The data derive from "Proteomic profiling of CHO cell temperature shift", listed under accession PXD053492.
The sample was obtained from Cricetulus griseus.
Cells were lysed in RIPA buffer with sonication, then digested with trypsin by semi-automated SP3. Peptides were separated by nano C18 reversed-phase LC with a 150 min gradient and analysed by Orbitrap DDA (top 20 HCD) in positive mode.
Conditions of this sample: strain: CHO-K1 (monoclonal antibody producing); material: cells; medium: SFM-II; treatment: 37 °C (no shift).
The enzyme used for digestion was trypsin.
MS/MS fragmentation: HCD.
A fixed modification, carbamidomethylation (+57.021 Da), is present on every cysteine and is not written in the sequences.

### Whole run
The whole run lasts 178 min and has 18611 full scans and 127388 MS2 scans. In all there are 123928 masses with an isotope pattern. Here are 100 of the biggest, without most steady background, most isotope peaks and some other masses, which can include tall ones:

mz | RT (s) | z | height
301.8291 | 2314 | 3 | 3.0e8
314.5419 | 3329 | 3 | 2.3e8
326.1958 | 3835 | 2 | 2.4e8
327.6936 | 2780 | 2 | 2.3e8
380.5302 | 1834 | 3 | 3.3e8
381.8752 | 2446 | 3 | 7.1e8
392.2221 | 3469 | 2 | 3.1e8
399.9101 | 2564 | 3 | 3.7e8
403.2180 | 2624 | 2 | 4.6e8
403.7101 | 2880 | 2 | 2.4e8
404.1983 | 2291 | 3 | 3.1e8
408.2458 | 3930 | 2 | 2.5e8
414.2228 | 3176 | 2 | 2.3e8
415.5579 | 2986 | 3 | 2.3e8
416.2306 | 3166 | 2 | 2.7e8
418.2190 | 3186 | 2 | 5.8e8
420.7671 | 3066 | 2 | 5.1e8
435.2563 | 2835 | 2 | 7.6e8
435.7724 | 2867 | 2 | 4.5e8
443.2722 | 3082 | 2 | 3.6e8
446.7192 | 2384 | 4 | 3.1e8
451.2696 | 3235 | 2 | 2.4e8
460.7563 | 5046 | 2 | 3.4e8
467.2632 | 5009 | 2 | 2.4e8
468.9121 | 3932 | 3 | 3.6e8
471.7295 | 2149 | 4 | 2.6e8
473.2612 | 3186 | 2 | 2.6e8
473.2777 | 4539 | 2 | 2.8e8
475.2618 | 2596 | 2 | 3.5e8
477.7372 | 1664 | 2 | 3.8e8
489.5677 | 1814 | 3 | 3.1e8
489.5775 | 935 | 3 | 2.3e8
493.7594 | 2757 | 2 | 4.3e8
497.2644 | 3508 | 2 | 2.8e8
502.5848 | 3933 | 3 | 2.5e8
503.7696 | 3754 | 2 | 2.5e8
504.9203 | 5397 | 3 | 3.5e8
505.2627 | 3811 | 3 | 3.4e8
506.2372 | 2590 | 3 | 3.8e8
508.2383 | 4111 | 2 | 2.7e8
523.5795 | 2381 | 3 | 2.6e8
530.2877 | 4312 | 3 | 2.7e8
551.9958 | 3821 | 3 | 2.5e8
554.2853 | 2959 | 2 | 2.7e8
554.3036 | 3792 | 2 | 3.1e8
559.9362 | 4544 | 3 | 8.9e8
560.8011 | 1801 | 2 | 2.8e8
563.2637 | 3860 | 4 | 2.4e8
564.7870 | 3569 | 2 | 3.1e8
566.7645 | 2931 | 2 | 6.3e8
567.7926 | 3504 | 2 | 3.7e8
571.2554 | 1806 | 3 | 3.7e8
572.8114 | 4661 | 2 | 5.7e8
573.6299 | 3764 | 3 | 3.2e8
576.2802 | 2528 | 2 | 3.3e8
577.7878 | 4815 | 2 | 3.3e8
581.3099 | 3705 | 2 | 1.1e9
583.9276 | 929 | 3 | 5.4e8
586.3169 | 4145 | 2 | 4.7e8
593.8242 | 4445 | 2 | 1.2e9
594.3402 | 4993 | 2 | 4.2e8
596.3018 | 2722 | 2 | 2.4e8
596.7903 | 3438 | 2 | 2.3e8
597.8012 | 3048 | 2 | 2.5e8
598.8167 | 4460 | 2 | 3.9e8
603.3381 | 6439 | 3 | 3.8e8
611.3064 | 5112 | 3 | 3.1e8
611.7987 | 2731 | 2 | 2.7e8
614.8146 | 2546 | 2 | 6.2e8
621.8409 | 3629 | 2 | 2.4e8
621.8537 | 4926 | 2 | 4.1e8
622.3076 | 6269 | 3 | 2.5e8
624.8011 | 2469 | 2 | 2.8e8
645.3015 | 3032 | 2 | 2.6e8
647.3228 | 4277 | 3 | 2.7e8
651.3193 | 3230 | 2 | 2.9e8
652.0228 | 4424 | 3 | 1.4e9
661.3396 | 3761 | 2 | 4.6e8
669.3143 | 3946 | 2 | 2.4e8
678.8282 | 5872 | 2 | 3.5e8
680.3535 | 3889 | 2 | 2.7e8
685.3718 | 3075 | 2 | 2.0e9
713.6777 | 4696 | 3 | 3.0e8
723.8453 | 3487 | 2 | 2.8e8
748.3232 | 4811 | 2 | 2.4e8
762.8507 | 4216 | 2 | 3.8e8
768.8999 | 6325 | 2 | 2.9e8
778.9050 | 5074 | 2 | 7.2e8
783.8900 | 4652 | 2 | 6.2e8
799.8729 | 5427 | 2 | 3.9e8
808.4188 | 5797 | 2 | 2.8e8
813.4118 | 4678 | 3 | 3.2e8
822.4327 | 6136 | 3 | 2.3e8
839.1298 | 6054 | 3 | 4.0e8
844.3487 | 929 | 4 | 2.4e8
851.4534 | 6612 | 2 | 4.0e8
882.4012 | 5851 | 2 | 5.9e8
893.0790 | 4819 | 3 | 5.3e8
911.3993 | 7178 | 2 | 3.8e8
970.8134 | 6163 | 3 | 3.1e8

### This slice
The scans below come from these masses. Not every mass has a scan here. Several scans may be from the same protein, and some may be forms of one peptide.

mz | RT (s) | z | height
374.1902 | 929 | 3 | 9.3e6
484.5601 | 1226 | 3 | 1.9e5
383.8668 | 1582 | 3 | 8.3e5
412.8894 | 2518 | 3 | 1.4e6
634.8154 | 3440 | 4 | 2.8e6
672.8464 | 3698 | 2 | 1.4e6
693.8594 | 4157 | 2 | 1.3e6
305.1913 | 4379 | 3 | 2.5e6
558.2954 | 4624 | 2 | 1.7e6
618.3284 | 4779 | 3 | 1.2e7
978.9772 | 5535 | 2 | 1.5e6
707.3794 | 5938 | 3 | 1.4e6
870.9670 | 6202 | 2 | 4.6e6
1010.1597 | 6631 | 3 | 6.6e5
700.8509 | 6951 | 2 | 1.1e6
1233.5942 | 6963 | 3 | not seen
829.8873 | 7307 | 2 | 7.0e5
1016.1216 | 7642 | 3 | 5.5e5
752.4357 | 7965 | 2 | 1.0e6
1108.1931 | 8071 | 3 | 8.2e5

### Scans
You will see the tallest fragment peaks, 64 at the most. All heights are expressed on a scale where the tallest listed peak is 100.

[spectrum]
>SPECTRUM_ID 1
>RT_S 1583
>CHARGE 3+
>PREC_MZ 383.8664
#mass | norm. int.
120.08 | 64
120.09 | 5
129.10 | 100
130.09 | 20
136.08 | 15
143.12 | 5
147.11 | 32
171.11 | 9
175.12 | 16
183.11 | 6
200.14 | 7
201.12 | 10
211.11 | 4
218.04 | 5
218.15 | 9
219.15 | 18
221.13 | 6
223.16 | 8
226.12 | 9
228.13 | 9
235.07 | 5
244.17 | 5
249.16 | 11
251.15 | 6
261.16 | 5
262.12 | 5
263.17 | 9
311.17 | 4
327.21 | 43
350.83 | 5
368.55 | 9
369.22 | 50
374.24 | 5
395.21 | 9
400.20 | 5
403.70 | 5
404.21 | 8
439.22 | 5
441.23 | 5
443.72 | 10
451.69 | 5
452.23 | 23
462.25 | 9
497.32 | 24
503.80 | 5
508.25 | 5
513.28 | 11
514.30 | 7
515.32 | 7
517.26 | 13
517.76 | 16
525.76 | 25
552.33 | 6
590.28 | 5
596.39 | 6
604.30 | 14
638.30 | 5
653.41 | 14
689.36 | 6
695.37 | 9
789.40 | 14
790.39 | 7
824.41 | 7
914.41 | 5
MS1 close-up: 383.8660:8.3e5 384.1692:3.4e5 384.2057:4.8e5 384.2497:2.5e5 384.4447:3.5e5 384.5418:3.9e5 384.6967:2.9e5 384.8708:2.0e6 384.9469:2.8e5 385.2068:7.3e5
Possible identities:
1. VFNGKDDINK | secure
Labelled peaks:
129.10: y1-18
120.08: imm F
147.11: y1
525.76: y9^2+
452.23: y8^2+
130.09: y1-17
219.15: a2
789.40: y7
604.30: y5
443.72: y8-17^2+
395.21: y7^2+
400.20: b4-18
374.24: y3
261.16: y2

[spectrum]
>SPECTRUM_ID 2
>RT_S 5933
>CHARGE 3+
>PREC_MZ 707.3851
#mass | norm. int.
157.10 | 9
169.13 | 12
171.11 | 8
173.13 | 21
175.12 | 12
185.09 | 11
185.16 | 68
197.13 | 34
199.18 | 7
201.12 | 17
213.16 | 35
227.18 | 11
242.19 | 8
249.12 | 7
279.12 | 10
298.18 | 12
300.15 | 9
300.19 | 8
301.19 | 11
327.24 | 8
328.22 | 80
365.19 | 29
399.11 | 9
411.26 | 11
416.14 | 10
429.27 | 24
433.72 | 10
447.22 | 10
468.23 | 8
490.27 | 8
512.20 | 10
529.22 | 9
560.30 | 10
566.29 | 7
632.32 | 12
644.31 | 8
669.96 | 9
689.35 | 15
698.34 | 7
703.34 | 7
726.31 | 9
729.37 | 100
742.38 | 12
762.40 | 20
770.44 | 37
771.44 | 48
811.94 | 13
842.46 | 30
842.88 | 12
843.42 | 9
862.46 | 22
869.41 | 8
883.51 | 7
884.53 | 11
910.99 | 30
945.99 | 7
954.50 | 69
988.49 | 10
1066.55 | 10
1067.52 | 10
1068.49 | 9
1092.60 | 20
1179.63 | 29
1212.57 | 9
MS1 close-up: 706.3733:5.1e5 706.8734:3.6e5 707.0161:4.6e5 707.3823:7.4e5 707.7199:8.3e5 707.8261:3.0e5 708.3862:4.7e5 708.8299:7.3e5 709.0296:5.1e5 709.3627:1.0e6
Possible identities:
1. VISPTVGSSLSHLLPPAMSAR | secure
Labelled peaks:
729.37: y7
954.50: y19^2+
185.16: a2
213.16: b2
910.99: y18^2+
842.46: y8
1179.63: y11
365.19: y7^2+
862.46: y17^2+
173.13: int IS-28
762.40: y15^2+
1092.60: y10
201.12: int IS
811.94: y16^2+
632.32: y6
175.12: y1
298.18: int ISP
185.09: int SP
227.18: int LL
157.10: int VG
300.19: b3
199.18: int LL-28
945.99: y19-17^2+

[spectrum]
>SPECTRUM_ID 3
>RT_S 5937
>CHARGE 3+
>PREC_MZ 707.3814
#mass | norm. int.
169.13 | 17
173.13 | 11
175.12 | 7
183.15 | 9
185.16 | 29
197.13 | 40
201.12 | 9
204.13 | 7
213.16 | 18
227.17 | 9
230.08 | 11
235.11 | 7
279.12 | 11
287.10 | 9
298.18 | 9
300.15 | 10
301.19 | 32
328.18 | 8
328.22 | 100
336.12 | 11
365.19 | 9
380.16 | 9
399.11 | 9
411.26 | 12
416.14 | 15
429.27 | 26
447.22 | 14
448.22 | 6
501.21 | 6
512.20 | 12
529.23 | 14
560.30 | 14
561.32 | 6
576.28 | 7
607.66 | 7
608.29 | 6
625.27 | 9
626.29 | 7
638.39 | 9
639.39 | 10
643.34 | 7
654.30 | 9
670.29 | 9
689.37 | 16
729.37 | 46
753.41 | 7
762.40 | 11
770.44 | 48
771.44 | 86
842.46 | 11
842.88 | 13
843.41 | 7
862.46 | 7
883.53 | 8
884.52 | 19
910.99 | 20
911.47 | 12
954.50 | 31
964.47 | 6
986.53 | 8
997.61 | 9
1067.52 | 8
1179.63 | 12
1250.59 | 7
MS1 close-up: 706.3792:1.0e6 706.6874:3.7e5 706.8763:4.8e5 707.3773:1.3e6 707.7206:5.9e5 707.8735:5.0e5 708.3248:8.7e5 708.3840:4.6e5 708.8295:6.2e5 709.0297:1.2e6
Same precursor as scan 2 and at about the same time. Recurring here: that scan's y7, y7^2+, y8, y11, y15^2+, y17^2+, y18^2+ and y19^2+.
Possible identities:
1. VISPTVGSSLSHLLPPAMSAR | probable
Labelled peaks:
729.37: y7
954.50: y19^2+
185.16: a2
910.99: y18^2+
213.16: b2
1179.63: y11
842.46: y8
762.40: y15^2+
298.18: int ISP
365.19: y7^2+
753.41: y15-18^2+
607.66: y18^3+
862.46: y17^2+
175.12: y1
Likely co-fragmented peptide: DNGELLPILKGEN, charge 2, m/z 706.37; its peaks: b2 230.08, b3 287.10, b4 416.14, y4 447.22, b5 529.23, y5 560.30, y7 770.44, y8 883.53

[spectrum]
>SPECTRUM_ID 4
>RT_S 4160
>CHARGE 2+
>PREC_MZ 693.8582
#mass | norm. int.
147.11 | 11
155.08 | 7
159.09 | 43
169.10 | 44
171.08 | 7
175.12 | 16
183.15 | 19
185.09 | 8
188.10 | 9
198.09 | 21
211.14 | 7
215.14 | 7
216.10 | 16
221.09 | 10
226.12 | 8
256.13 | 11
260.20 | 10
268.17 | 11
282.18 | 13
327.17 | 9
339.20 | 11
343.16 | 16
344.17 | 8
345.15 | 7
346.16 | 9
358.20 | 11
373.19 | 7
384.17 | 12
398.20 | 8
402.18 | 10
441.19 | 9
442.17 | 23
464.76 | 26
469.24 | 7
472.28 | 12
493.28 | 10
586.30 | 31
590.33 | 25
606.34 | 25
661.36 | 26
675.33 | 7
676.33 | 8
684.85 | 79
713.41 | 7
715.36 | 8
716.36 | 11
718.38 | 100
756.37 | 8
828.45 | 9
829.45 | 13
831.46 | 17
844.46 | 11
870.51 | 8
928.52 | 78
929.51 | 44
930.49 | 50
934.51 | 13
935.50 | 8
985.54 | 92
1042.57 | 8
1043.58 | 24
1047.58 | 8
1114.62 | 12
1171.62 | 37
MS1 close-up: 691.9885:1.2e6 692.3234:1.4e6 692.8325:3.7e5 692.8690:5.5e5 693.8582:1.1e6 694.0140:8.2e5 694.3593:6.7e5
Possible identities:
1. QSWGPLGASTQVR | secure
Labelled peaks:
718.38: y7
985.54: y10
684.85: prec-18^2+
928.52: y9
159.09: imm W
1171.62: y11
464.76: y9^2+
661.36: y6
590.33: y5
442.17: b4-17
198.09: b2-18
183.15: int PL-28
831.46: y8
216.10: b2
175.12: y1
384.17: b3-18
339.20: int PLGA
268.17: int GPL
493.28: y10^2+
402.18: b3
188.10: a2
441.19: b4-18
211.14: int PL
155.08: int GP
Likely co-fragmented peptide: SSPAITLENPDIK, charge 2, m/z 692.87; its peaks: y1 147.11, y2 260.20, b4 343.16, y4 472.28, y6 715.36, y7 828.45, y9 1042.57

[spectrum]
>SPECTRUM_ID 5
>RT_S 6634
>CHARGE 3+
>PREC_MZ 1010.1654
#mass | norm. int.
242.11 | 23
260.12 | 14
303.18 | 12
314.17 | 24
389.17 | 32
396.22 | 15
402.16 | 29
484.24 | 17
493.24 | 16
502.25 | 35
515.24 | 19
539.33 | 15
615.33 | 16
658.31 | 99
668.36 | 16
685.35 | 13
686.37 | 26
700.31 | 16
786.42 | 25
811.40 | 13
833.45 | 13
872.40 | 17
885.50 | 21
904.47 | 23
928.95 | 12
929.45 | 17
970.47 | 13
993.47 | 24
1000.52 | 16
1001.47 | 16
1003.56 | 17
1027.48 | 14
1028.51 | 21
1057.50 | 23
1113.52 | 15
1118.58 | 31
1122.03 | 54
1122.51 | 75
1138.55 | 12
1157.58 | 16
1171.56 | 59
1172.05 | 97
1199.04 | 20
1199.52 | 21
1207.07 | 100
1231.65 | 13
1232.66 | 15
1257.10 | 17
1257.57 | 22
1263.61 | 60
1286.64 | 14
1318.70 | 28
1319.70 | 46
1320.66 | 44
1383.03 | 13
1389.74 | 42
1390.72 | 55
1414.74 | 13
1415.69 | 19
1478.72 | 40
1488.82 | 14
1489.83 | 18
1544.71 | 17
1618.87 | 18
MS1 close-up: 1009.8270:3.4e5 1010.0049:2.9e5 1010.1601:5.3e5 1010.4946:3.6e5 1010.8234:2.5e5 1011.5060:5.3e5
Possible identities:
1. TSAELLAVEQELAQEEEEELKPEEQR picked at isotope +1 | probable
Labelled peaks:
1207.07: y20^2+
658.31: y5
1172.05: y19^2+ M+1
1263.61: y21^2+
1171.56: y19^2+
1122.03: y18^2+
502.25: b5
389.17: b4
686.37: b7
786.42: y6
993.47: y16^2+
314.17: int AEL
242.11: b3-18
1057.50: y17^2+
929.45: y15^2+ M+1
872.40: y14^2+
1544.71: y12
484.24: b5-18
1157.58: y9
615.33: b6
668.36: b7-18
1113.52: y18-17^2+
260.12: b3
303.18: y2
928.95: y15^2+

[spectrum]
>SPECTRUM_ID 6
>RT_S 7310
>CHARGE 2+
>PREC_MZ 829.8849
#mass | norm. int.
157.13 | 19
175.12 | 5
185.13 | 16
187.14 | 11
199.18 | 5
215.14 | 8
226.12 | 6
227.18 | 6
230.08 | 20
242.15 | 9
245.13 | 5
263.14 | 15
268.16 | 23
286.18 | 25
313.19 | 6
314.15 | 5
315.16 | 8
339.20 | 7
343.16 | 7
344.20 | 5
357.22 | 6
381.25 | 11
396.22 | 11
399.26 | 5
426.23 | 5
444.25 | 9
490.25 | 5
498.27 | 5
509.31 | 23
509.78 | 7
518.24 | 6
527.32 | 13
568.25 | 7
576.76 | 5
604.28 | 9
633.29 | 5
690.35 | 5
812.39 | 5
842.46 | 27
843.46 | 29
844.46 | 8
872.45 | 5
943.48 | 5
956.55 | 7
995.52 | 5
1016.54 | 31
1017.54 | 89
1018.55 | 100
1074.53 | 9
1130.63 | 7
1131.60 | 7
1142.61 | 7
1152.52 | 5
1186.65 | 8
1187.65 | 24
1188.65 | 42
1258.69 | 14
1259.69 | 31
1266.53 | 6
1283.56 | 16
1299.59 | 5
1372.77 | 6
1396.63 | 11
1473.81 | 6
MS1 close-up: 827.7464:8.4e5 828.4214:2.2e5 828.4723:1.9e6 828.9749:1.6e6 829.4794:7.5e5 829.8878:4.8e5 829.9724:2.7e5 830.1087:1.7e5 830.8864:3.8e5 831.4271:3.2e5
Possible identities:
1. DGGLQNMELHGMIML | probable
Labelled peaks:
230.08: b3
1283.56: b12
263.14: y2
1396.63: b13
1074.53: y9
343.16: b4
568.25: b11-17^2+
1266.53: b12-17
1299.59: y11-17
1152.52: b11
245.13: y2-18
576.76: b11^2+
943.48: y8

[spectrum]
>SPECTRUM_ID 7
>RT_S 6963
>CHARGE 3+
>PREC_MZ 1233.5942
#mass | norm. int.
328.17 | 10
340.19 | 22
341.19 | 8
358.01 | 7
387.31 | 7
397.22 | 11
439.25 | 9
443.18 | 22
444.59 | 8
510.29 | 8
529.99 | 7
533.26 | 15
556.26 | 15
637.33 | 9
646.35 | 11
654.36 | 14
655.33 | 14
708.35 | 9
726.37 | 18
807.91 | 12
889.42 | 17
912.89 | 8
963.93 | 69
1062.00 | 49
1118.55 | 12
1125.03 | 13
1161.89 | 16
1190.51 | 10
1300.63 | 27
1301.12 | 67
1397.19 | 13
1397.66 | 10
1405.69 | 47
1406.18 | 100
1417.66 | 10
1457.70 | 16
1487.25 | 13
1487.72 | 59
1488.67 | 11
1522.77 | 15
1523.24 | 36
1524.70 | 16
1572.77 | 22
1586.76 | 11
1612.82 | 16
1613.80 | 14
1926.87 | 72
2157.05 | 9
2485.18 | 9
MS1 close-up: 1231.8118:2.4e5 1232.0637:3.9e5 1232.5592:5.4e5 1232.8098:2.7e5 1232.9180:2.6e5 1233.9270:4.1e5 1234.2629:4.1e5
Possible identities:
1. DTPELVAYPLPQASSSYMHGGSPSGSVVMVSGLHQL | probable
Labelled peaks:
1405.69: y28^2+
1523.24: b30^2+
1300.63: y26^2+
443.18: b4
340.19: int PEL
726.37: b7
889.42: b8
556.26: b5
654.36: y6
655.33: b6
1397.19: y28-17^2+
1586.76: b32-17^2+
397.22: y3
637.33: b6-18
2485.18: y25-18
708.35: b7-18
510.29: int PELVA

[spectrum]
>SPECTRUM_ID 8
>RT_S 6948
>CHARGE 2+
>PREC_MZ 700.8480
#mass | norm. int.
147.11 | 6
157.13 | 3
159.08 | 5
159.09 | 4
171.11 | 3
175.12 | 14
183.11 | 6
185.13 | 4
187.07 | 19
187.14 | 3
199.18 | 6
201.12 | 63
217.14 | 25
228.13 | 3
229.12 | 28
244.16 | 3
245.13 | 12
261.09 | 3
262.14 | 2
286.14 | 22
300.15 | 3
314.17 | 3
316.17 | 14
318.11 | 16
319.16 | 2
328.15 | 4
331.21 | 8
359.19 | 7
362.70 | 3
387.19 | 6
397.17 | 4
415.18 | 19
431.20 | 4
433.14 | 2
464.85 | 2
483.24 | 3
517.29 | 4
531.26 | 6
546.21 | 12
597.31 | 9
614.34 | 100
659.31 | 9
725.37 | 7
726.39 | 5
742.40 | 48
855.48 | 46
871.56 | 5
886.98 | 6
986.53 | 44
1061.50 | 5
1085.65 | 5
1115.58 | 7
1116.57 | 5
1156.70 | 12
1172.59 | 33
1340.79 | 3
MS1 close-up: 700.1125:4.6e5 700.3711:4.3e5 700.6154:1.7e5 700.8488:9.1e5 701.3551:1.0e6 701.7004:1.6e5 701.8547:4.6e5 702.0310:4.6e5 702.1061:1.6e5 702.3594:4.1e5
Possible identities:
1. DLGEMLQPWGVR | secure
Labelled peaks:
614.34: y5
201.12: a2
742.40: y6
855.48: y7
986.53: y8
1172.59: y10
229.12: b2
217.14: int ML-28
286.14: b3
187.07: int GE
415.18: b4
318.11: int GEM
175.12: y1
245.13: int ML
659.31: b6
597.31: y5-17
331.21: y3
725.37: y6-17
387.19: a4
159.08: int GE-28
397.17: b4-18
159.09: imm W
517.29: y4
171.11: int LG
300.15: int LGE
261.09: int EM

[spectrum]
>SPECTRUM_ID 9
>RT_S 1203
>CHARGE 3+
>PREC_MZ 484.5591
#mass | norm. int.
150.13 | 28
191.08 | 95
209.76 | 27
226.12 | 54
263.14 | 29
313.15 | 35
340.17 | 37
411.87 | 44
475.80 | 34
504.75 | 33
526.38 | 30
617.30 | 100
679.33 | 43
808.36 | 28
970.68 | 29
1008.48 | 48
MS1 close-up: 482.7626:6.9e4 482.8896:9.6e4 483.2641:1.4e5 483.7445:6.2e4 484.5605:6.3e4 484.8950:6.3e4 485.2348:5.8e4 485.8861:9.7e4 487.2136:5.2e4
Possible identities:
1. SMPQSLEGGGSHHK | probable
Labelled peaks:
617.30: y12^2+
191.08: a2
226.12: int PQ
1008.48: y10
411.87: y12^3+
679.33: y7
340.17: y7^2+
313.15: int PQS
504.75: y10^2+
808.36: y8

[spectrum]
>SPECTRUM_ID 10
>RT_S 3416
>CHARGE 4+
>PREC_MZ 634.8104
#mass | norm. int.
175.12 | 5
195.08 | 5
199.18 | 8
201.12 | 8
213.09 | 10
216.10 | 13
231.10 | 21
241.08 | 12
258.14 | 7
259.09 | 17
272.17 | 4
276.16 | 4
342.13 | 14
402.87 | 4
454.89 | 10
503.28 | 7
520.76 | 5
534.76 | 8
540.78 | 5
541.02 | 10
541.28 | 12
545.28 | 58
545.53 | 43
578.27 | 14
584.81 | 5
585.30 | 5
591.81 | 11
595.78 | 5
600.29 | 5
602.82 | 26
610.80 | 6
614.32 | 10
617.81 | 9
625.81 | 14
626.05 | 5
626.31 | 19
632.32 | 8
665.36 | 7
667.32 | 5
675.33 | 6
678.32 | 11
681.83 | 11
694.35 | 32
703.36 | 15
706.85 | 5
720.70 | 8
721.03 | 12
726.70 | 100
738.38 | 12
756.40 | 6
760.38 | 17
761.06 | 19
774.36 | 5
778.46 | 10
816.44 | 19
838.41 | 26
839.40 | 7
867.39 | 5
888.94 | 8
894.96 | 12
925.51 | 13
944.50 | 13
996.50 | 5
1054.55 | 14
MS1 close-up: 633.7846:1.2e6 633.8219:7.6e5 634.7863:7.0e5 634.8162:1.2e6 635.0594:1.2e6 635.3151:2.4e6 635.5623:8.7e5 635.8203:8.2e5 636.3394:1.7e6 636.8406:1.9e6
Possible identities: not identified

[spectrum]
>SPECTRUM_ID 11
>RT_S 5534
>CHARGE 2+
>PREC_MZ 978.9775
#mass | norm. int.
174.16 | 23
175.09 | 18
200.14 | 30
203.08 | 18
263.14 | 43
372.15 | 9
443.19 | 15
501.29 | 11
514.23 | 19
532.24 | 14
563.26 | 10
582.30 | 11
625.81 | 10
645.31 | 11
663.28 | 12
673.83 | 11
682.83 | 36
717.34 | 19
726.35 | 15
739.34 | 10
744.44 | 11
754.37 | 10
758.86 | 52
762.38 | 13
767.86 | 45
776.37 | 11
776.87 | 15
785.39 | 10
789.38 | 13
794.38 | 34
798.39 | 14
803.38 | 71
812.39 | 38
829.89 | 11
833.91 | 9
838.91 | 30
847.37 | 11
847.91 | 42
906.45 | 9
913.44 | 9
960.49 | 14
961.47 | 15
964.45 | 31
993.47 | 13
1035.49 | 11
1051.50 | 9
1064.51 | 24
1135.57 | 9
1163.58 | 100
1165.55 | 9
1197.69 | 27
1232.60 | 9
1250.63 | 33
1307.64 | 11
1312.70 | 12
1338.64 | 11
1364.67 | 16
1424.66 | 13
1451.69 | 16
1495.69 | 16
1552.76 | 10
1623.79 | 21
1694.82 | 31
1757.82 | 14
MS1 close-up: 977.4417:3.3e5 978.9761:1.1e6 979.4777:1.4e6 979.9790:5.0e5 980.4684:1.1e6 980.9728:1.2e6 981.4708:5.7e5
Possible identities:
1. KAPGFGGFGSSAVSGGSTAAMI | secure
Labelled peaks:
1163.58: b13
803.38: b19-18^2+
767.86: b18-18^2+
263.14: y2
847.91: b20^2+
812.39: b19^2+
682.83: b16^2+
794.38: y9
1250.63: b14
1694.82: b20
838.91: b20-18^2+
200.14: b2
1064.51: b12
1623.79: b19
717.34: b17-18^2+
175.09: int AM-28
203.08: int AM
1451.69: b17
1364.67: b16
776.87: b18^2+
726.35: b17^2+
1757.82: y20
993.47: b11
762.38: b8
645.31: b15-18^2+
1307.64: b15
582.30: b13^2+
673.83: b16-18^2+
501.29: b5
776.37: y9-18
1552.76: b18
625.81: b14^2+
563.26: int PGFGGF
913.44: b21^2+
906.45: b10
1051.50: y12
1232.60: b14-18

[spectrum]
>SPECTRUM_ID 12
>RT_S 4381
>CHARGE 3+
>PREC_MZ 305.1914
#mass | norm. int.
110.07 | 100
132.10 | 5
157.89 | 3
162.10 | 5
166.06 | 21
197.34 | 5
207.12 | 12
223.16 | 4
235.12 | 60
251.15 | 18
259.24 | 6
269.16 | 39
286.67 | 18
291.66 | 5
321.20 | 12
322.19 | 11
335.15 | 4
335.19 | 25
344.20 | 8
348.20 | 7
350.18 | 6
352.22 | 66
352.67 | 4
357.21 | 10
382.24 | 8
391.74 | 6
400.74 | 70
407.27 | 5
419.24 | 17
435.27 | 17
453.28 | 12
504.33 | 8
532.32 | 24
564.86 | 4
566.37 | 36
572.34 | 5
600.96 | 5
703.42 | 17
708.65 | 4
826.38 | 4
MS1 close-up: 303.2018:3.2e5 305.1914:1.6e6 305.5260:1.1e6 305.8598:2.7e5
Possible identities:
1. IPHLAIHL | secure
Labelled peaks:
110.07: imm H
400.74: y7^2+
352.22: y6^2+
235.12: int PH
269.16: y2
566.37: y5
532.32: b5
251.15: y2-18
703.42: y6
419.24: int PHLA
435.27: y4-18
453.28: y4
207.12: int PH-28
322.19: int HLA
382.24: y3
504.33: a5
348.20: b3
132.10: y1

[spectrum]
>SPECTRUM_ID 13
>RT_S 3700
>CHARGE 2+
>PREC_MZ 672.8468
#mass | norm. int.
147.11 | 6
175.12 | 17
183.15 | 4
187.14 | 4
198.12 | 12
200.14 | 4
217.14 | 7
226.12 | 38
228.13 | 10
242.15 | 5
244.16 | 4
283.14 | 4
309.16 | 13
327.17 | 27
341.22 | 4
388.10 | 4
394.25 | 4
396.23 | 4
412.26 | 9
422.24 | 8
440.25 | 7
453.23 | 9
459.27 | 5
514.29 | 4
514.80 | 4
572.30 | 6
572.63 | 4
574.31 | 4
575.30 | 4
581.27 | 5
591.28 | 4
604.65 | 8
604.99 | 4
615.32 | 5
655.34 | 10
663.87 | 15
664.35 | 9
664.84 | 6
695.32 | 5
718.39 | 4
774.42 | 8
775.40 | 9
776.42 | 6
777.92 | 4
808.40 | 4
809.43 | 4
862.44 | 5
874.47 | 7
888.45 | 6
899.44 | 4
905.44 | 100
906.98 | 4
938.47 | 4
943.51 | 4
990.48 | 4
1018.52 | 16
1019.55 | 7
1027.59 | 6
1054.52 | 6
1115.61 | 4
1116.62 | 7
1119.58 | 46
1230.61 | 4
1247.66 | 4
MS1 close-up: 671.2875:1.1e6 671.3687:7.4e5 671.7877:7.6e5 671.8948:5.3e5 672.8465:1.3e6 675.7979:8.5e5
Possible identities:
1. PQTLPLNYQDR | secure
Labelled peaks:
905.44: y7
1119.58: y9
226.12: b2
327.17: b3
175.12: y1
1018.52: y8
309.16: b3-18
198.12: a2
228.13: int LN
664.35: prec-17^2+
453.23: y7^2+
422.24: b4-18
440.25: b4
615.32: y10-18^2+
695.32: y5
581.27: y4
1230.61: y10-17
200.14: int LN-28
808.40: y6

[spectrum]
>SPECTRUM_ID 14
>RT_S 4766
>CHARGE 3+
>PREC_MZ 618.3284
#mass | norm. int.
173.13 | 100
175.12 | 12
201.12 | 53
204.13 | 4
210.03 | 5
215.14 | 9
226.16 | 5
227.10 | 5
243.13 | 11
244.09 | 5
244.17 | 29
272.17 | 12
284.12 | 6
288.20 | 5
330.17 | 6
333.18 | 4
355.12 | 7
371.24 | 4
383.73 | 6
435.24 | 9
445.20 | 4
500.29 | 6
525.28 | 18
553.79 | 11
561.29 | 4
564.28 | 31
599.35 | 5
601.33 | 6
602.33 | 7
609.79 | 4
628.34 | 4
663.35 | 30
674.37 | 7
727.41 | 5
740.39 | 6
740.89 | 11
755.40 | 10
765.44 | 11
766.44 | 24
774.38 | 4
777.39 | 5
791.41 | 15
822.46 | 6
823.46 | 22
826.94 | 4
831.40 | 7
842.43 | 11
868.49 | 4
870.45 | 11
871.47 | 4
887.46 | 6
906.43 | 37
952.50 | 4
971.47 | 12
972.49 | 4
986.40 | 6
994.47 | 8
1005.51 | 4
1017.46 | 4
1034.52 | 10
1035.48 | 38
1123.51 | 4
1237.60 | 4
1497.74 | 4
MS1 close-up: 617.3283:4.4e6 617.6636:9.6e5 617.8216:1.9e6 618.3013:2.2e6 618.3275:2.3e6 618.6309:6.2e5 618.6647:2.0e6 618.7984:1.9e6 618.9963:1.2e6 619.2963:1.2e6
Possible identities:
1. ISATPQHLTAFEEAIPK | probable
Labelled peaks:
173.13: a2
201.12: b2
244.17: y2
791.41: y14^2+
870.45: y16^2+
740.89: y13^2+
887.46: y8-17
226.16: y2-18
628.34: y11^2+
1005.51: y9
826.94: y15^2+

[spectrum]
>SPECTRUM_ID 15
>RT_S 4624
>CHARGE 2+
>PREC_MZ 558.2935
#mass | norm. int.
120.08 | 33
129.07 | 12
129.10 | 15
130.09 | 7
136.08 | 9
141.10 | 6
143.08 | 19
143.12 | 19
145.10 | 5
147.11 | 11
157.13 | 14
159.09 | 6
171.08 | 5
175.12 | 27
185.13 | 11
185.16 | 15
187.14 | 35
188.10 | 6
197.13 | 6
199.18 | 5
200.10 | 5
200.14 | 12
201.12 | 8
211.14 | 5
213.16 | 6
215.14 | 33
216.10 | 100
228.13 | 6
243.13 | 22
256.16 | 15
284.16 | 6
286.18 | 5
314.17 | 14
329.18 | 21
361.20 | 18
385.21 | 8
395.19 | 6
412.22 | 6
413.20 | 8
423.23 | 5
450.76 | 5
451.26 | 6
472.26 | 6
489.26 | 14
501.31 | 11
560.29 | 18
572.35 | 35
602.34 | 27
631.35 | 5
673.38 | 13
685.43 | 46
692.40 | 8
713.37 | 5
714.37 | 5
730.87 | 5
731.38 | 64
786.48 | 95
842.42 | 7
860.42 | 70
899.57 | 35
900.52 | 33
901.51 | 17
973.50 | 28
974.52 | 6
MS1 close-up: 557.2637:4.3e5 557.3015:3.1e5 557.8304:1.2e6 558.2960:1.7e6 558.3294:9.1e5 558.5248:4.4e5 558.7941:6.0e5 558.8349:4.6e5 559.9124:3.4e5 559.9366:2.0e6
Possible identities:
1. AALEELQWR | secure
Labelled peaks:
860.42: y6
731.38: y5
973.50: y7
602.34: y4
175.12: y1
143.08: b2
361.20: y2
256.16: b3
314.17: int ALE
489.26: y3
385.21: b4
842.42: y6-18
159.09: imm W
713.37: y5-18
Likely co-fragmented peptide: TNITLANVIR, charge 2, m/z 557.83; its peaks: b2 216.10, b3 329.18, y4 501.31, y5 572.35, y6 685.43, y7 786.48, y8 899.57

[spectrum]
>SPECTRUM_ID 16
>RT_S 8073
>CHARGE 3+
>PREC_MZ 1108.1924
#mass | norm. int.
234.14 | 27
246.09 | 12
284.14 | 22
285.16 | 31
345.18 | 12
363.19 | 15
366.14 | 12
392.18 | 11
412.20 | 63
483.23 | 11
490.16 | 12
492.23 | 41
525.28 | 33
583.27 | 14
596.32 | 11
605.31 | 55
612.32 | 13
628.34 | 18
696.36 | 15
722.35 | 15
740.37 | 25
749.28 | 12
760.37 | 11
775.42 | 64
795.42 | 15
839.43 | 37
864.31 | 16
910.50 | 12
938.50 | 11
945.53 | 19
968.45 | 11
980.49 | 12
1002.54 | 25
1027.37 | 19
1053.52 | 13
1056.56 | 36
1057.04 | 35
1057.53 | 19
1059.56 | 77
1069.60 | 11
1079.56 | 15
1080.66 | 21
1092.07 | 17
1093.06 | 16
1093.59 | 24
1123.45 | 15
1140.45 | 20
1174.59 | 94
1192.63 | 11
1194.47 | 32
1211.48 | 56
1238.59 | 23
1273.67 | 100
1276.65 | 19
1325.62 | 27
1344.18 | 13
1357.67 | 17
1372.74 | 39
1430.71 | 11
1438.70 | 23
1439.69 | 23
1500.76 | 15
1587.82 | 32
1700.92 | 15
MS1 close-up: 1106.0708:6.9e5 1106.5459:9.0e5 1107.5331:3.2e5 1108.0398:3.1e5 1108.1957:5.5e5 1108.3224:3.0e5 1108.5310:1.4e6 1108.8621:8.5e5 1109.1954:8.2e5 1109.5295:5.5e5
Possible identities:
1. MNEDTGTDYLAPWQLSQVVDGGGIGIIEESK | secure
Labelled peaks:
1273.67: y13
1174.59: y12
1059.56: y11
775.42: y7
412.20: int PWQ
1211.48: b11
605.31: y5
492.23: y4
1372.74: y14
1056.56: y20^2+
525.28: int PWQL
1587.82: y16
1194.47: b11-17
285.16: int GGGI
234.14: y2
740.37: int PWQLSQ
1002.54: y10
284.14: int PW
1140.45: b10
1027.37: b9
945.53: y9
628.34: y13-18^2+
1092.07: y21^2+
1357.67: y26-18^2+
864.31: b8
363.19: y3
1123.45: b10-17
1500.76: y15
1700.92: y17
612.32: int PWQLS
345.18: y3-18
749.28: b7
246.09: b2
490.16: b4
483.23: int APWQ
392.18: int DYL

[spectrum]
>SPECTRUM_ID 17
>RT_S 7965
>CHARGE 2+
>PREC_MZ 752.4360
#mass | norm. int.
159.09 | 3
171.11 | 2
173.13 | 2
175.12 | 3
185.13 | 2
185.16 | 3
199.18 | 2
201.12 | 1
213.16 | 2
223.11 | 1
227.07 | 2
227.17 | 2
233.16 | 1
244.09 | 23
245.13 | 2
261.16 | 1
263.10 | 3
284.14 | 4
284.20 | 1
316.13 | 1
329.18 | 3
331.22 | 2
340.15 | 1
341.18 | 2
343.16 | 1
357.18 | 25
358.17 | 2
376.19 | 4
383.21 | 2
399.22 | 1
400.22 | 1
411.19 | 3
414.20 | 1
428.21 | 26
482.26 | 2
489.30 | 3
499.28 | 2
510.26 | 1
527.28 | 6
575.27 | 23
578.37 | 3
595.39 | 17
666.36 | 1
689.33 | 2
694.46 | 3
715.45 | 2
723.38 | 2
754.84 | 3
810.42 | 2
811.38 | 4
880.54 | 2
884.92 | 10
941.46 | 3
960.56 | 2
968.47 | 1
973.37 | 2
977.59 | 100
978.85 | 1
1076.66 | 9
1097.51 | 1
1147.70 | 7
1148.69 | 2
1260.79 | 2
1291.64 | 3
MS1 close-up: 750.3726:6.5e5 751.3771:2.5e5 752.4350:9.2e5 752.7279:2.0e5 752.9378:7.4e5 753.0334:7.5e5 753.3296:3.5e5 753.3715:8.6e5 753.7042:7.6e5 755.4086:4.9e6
Possible identities:
1. DQLAVPWVPPLLR | secure
Labelled peaks:
977.59: y8
428.21: b4
357.18: b3
244.09: b2
595.39: y5
1076.66: y9
1147.70: y10
527.28: b5
284.14: int PW
411.19: b4-17
694.46: y6
159.09: imm W
175.12: y1
578.37: y5-17
489.30: y8^2+
329.18: a3
880.54: y7
383.21: int VPW
171.11: int AV
227.17: int LL
499.28: a5
199.18: int LL-28
185.13: int LA
227.07: b2-17
810.42: b7
960.56: y8-17
400.22: a4
510.26: b5-17
284.20: int LAV
340.15: b3-17

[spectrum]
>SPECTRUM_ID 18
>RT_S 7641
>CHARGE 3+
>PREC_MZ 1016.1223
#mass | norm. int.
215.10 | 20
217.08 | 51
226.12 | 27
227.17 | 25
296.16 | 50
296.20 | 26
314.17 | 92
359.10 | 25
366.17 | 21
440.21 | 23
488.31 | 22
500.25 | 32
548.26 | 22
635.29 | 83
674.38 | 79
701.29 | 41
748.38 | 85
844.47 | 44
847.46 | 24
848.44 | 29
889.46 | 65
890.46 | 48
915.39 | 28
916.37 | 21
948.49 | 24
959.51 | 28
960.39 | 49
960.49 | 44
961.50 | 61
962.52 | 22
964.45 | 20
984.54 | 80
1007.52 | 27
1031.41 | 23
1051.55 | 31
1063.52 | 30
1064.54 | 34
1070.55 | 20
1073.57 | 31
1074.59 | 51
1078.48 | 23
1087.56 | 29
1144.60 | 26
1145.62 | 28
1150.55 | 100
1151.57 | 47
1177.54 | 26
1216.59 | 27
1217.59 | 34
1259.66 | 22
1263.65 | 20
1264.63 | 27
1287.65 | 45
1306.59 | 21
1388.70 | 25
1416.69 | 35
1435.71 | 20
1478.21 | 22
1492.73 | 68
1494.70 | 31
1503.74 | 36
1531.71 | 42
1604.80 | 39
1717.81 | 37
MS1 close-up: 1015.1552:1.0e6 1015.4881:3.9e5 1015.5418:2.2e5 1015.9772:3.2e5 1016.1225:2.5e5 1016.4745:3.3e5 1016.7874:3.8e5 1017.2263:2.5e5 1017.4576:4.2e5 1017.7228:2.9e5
Possible identities:
1. ESCPAGVDVYFDNVGGDISDTVISQMNR picked at isotope +1 | probable
Labelled peaks:
1150.55: y10
314.17: int VDV
748.38: y6
635.29: y5
1492.73: y14
217.08: b2
701.29: b7
1063.52: y9
915.39: b9
226.12: int PAG
359.10: b3-18
847.46: y7
948.49: y8
440.21: int PAGVD
548.26: y4
1435.71: y13
1263.65: y11

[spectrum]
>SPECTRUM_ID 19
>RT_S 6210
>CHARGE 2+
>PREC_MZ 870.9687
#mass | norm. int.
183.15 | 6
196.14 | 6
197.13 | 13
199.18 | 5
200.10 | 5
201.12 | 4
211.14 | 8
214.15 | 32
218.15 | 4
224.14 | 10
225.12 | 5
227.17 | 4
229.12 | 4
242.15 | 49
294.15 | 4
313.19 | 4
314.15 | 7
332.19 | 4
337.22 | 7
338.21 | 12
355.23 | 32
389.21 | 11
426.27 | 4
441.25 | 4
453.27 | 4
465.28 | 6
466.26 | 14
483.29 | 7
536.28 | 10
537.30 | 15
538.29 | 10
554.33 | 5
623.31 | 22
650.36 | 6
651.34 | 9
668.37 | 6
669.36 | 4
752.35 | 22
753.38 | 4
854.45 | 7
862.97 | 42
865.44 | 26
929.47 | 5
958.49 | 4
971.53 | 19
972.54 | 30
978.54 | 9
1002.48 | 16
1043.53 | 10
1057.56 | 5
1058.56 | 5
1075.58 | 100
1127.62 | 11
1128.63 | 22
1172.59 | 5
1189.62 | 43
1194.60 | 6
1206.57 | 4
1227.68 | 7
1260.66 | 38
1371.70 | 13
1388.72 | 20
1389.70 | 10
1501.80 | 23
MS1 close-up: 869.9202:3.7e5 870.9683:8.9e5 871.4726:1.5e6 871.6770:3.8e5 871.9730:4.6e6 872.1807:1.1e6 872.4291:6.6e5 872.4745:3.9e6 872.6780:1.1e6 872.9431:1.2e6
Possible identities:
1. EVASQVGVPLQDLMVR | uncertain
2. PVRIMWSQRDPSLR | outside chance
Another sequence also explains some of the peaks.
Labelled peaks, assuming the first:
971.53: y8
1127.62: y10
669.36: y12-17^2+
201.12: a2
229.12: b2
753.38: b8-17

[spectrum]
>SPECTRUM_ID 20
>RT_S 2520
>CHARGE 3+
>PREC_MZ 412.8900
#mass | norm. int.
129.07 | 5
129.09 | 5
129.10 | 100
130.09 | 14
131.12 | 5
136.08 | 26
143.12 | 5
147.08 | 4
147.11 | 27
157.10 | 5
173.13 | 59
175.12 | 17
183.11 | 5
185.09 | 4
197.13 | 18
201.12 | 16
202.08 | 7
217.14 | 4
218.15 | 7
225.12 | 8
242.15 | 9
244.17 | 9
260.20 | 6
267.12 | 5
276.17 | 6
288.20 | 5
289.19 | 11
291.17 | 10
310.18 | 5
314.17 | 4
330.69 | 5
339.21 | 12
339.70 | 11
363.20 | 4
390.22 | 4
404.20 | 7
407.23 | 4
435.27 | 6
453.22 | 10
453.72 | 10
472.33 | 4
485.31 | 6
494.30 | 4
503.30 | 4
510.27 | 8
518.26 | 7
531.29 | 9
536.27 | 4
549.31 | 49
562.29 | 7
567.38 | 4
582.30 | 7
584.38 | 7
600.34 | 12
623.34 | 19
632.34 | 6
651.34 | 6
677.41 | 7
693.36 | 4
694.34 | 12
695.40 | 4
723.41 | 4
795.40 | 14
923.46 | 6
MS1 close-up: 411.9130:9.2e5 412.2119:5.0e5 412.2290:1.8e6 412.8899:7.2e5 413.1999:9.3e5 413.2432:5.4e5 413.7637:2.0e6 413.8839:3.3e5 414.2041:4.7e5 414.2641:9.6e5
Possible identities:
1. LSLQYEEAKR | secure
Labelled peaks:
173.13: a2
136.08: imm Y
175.12: y1
201.12: b2
795.40: y6
453.72: y7-17^2+
453.22: y7-18^2+
510.27: y8-17^2+
562.29: y9^2+
632.34: y5
923.46: y7
183.11: b2-18
503.30: y4

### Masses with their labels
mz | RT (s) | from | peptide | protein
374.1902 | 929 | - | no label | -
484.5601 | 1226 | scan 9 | SMPQSLEGGGSHHK | Heterogeneous nuclear ribonucleoprotein L-like (A0A8C2MBH9)
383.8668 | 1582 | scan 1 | VFNGKDDINK | Cd36
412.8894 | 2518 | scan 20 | LSLQYEEAKR | Wwc2
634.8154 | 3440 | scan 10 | no label | -
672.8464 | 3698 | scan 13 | PQTLPLNYQDR | Tubgcp3
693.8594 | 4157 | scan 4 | QSWGPLGASTQVR | Ccdc22
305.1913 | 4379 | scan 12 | IPHLAIHL | Dnpep
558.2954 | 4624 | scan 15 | AALEELQWR | Tubgcp3
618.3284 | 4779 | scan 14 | ISATPQHLTAFEEAIPK | Dnpep
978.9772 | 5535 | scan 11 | KAPGFGGFGSSAVSGGSTAAMI | Arcn1
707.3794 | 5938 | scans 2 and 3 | VISPTVGSSLSHLLPPAMSAR | Ccdc22
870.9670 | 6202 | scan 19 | EVASQVGVPLQDLMVR (uncertain) | Dnpep, if the peptide is right
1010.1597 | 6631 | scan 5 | TSAELLAVEQELAQEEEEELKPEEQR picked at isotope +1 | Wwc2
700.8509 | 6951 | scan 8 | DLGEMLQPWGVR | Ccdc22
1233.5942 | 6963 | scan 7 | DTPELVAYPLPQASSSYMHGGSPSGSVVMVSGLHQL | Heterogeneous nuclear ribonucleoprotein L-like (A0A8C2MBH9)
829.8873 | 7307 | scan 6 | DGGLQNMELHGMIML | Arcn1
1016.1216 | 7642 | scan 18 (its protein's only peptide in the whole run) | ESCPAGVDVYFDNVGGDISDTVISQMNR picked at isotope +1 | Ptgr2 (rests on one peptide)
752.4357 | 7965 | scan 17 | DQLAVPWVPPLLR | Ccdc22
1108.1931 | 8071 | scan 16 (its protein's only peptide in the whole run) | MNEDTGTDYLAPWQLSQVVDGGGIGIIEESK | Ptgr2 (rests on one peptide)

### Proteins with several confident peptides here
- Scans 2, 3, 4, 8 and 17: 4 peptides of Coiled-coil domain-containing protein 22 (Ccdc22, A0A061HUX4). These scans cover residues 44-64, 136-148 and 258-282 of its 627 residues.
- Scans 5 and 20: 2 peptides of Protein WWC2 isoform X2 (Wwc2, A0A8C2MD22). These scans cover residues 308-317 and 863-888 of its 1190 residues.
- Scans 6 and 11: 2 peptides of Coatomer subunit delta (Arcn1, G3I5S7). These scans cover residues 179-200 and 289-303 of its 511 residues.
- Scans 7 and 9: 2 peptides of Heterogeneous nuclear ribonucleoprotein L-like (A0A8C2MBH9). These scans cover residues 112-125 and 364-399 of its 596 residues.
- Scans 12 and 14: 2 peptides of Aspartyl aminopeptidase (Dnpep, A0A9J7F7L7). These scans cover residues 164-171 and 323-339 of its 475 residues. Scan 19 may belong here too.
- Scans 13 and 15: 2 peptides of Gamma-tubulin complex component 3 (Tubgcp3, G3HK64). These scans cover residues 136-146 and 793-801 of its 905 residues.
- Scans 16 and 18: 2 peptides of Prostaglandin reductase 2 (Ptgr2, A0A9J7G261). These scans cover residues 89-119 and 252-279 of its 384 residues.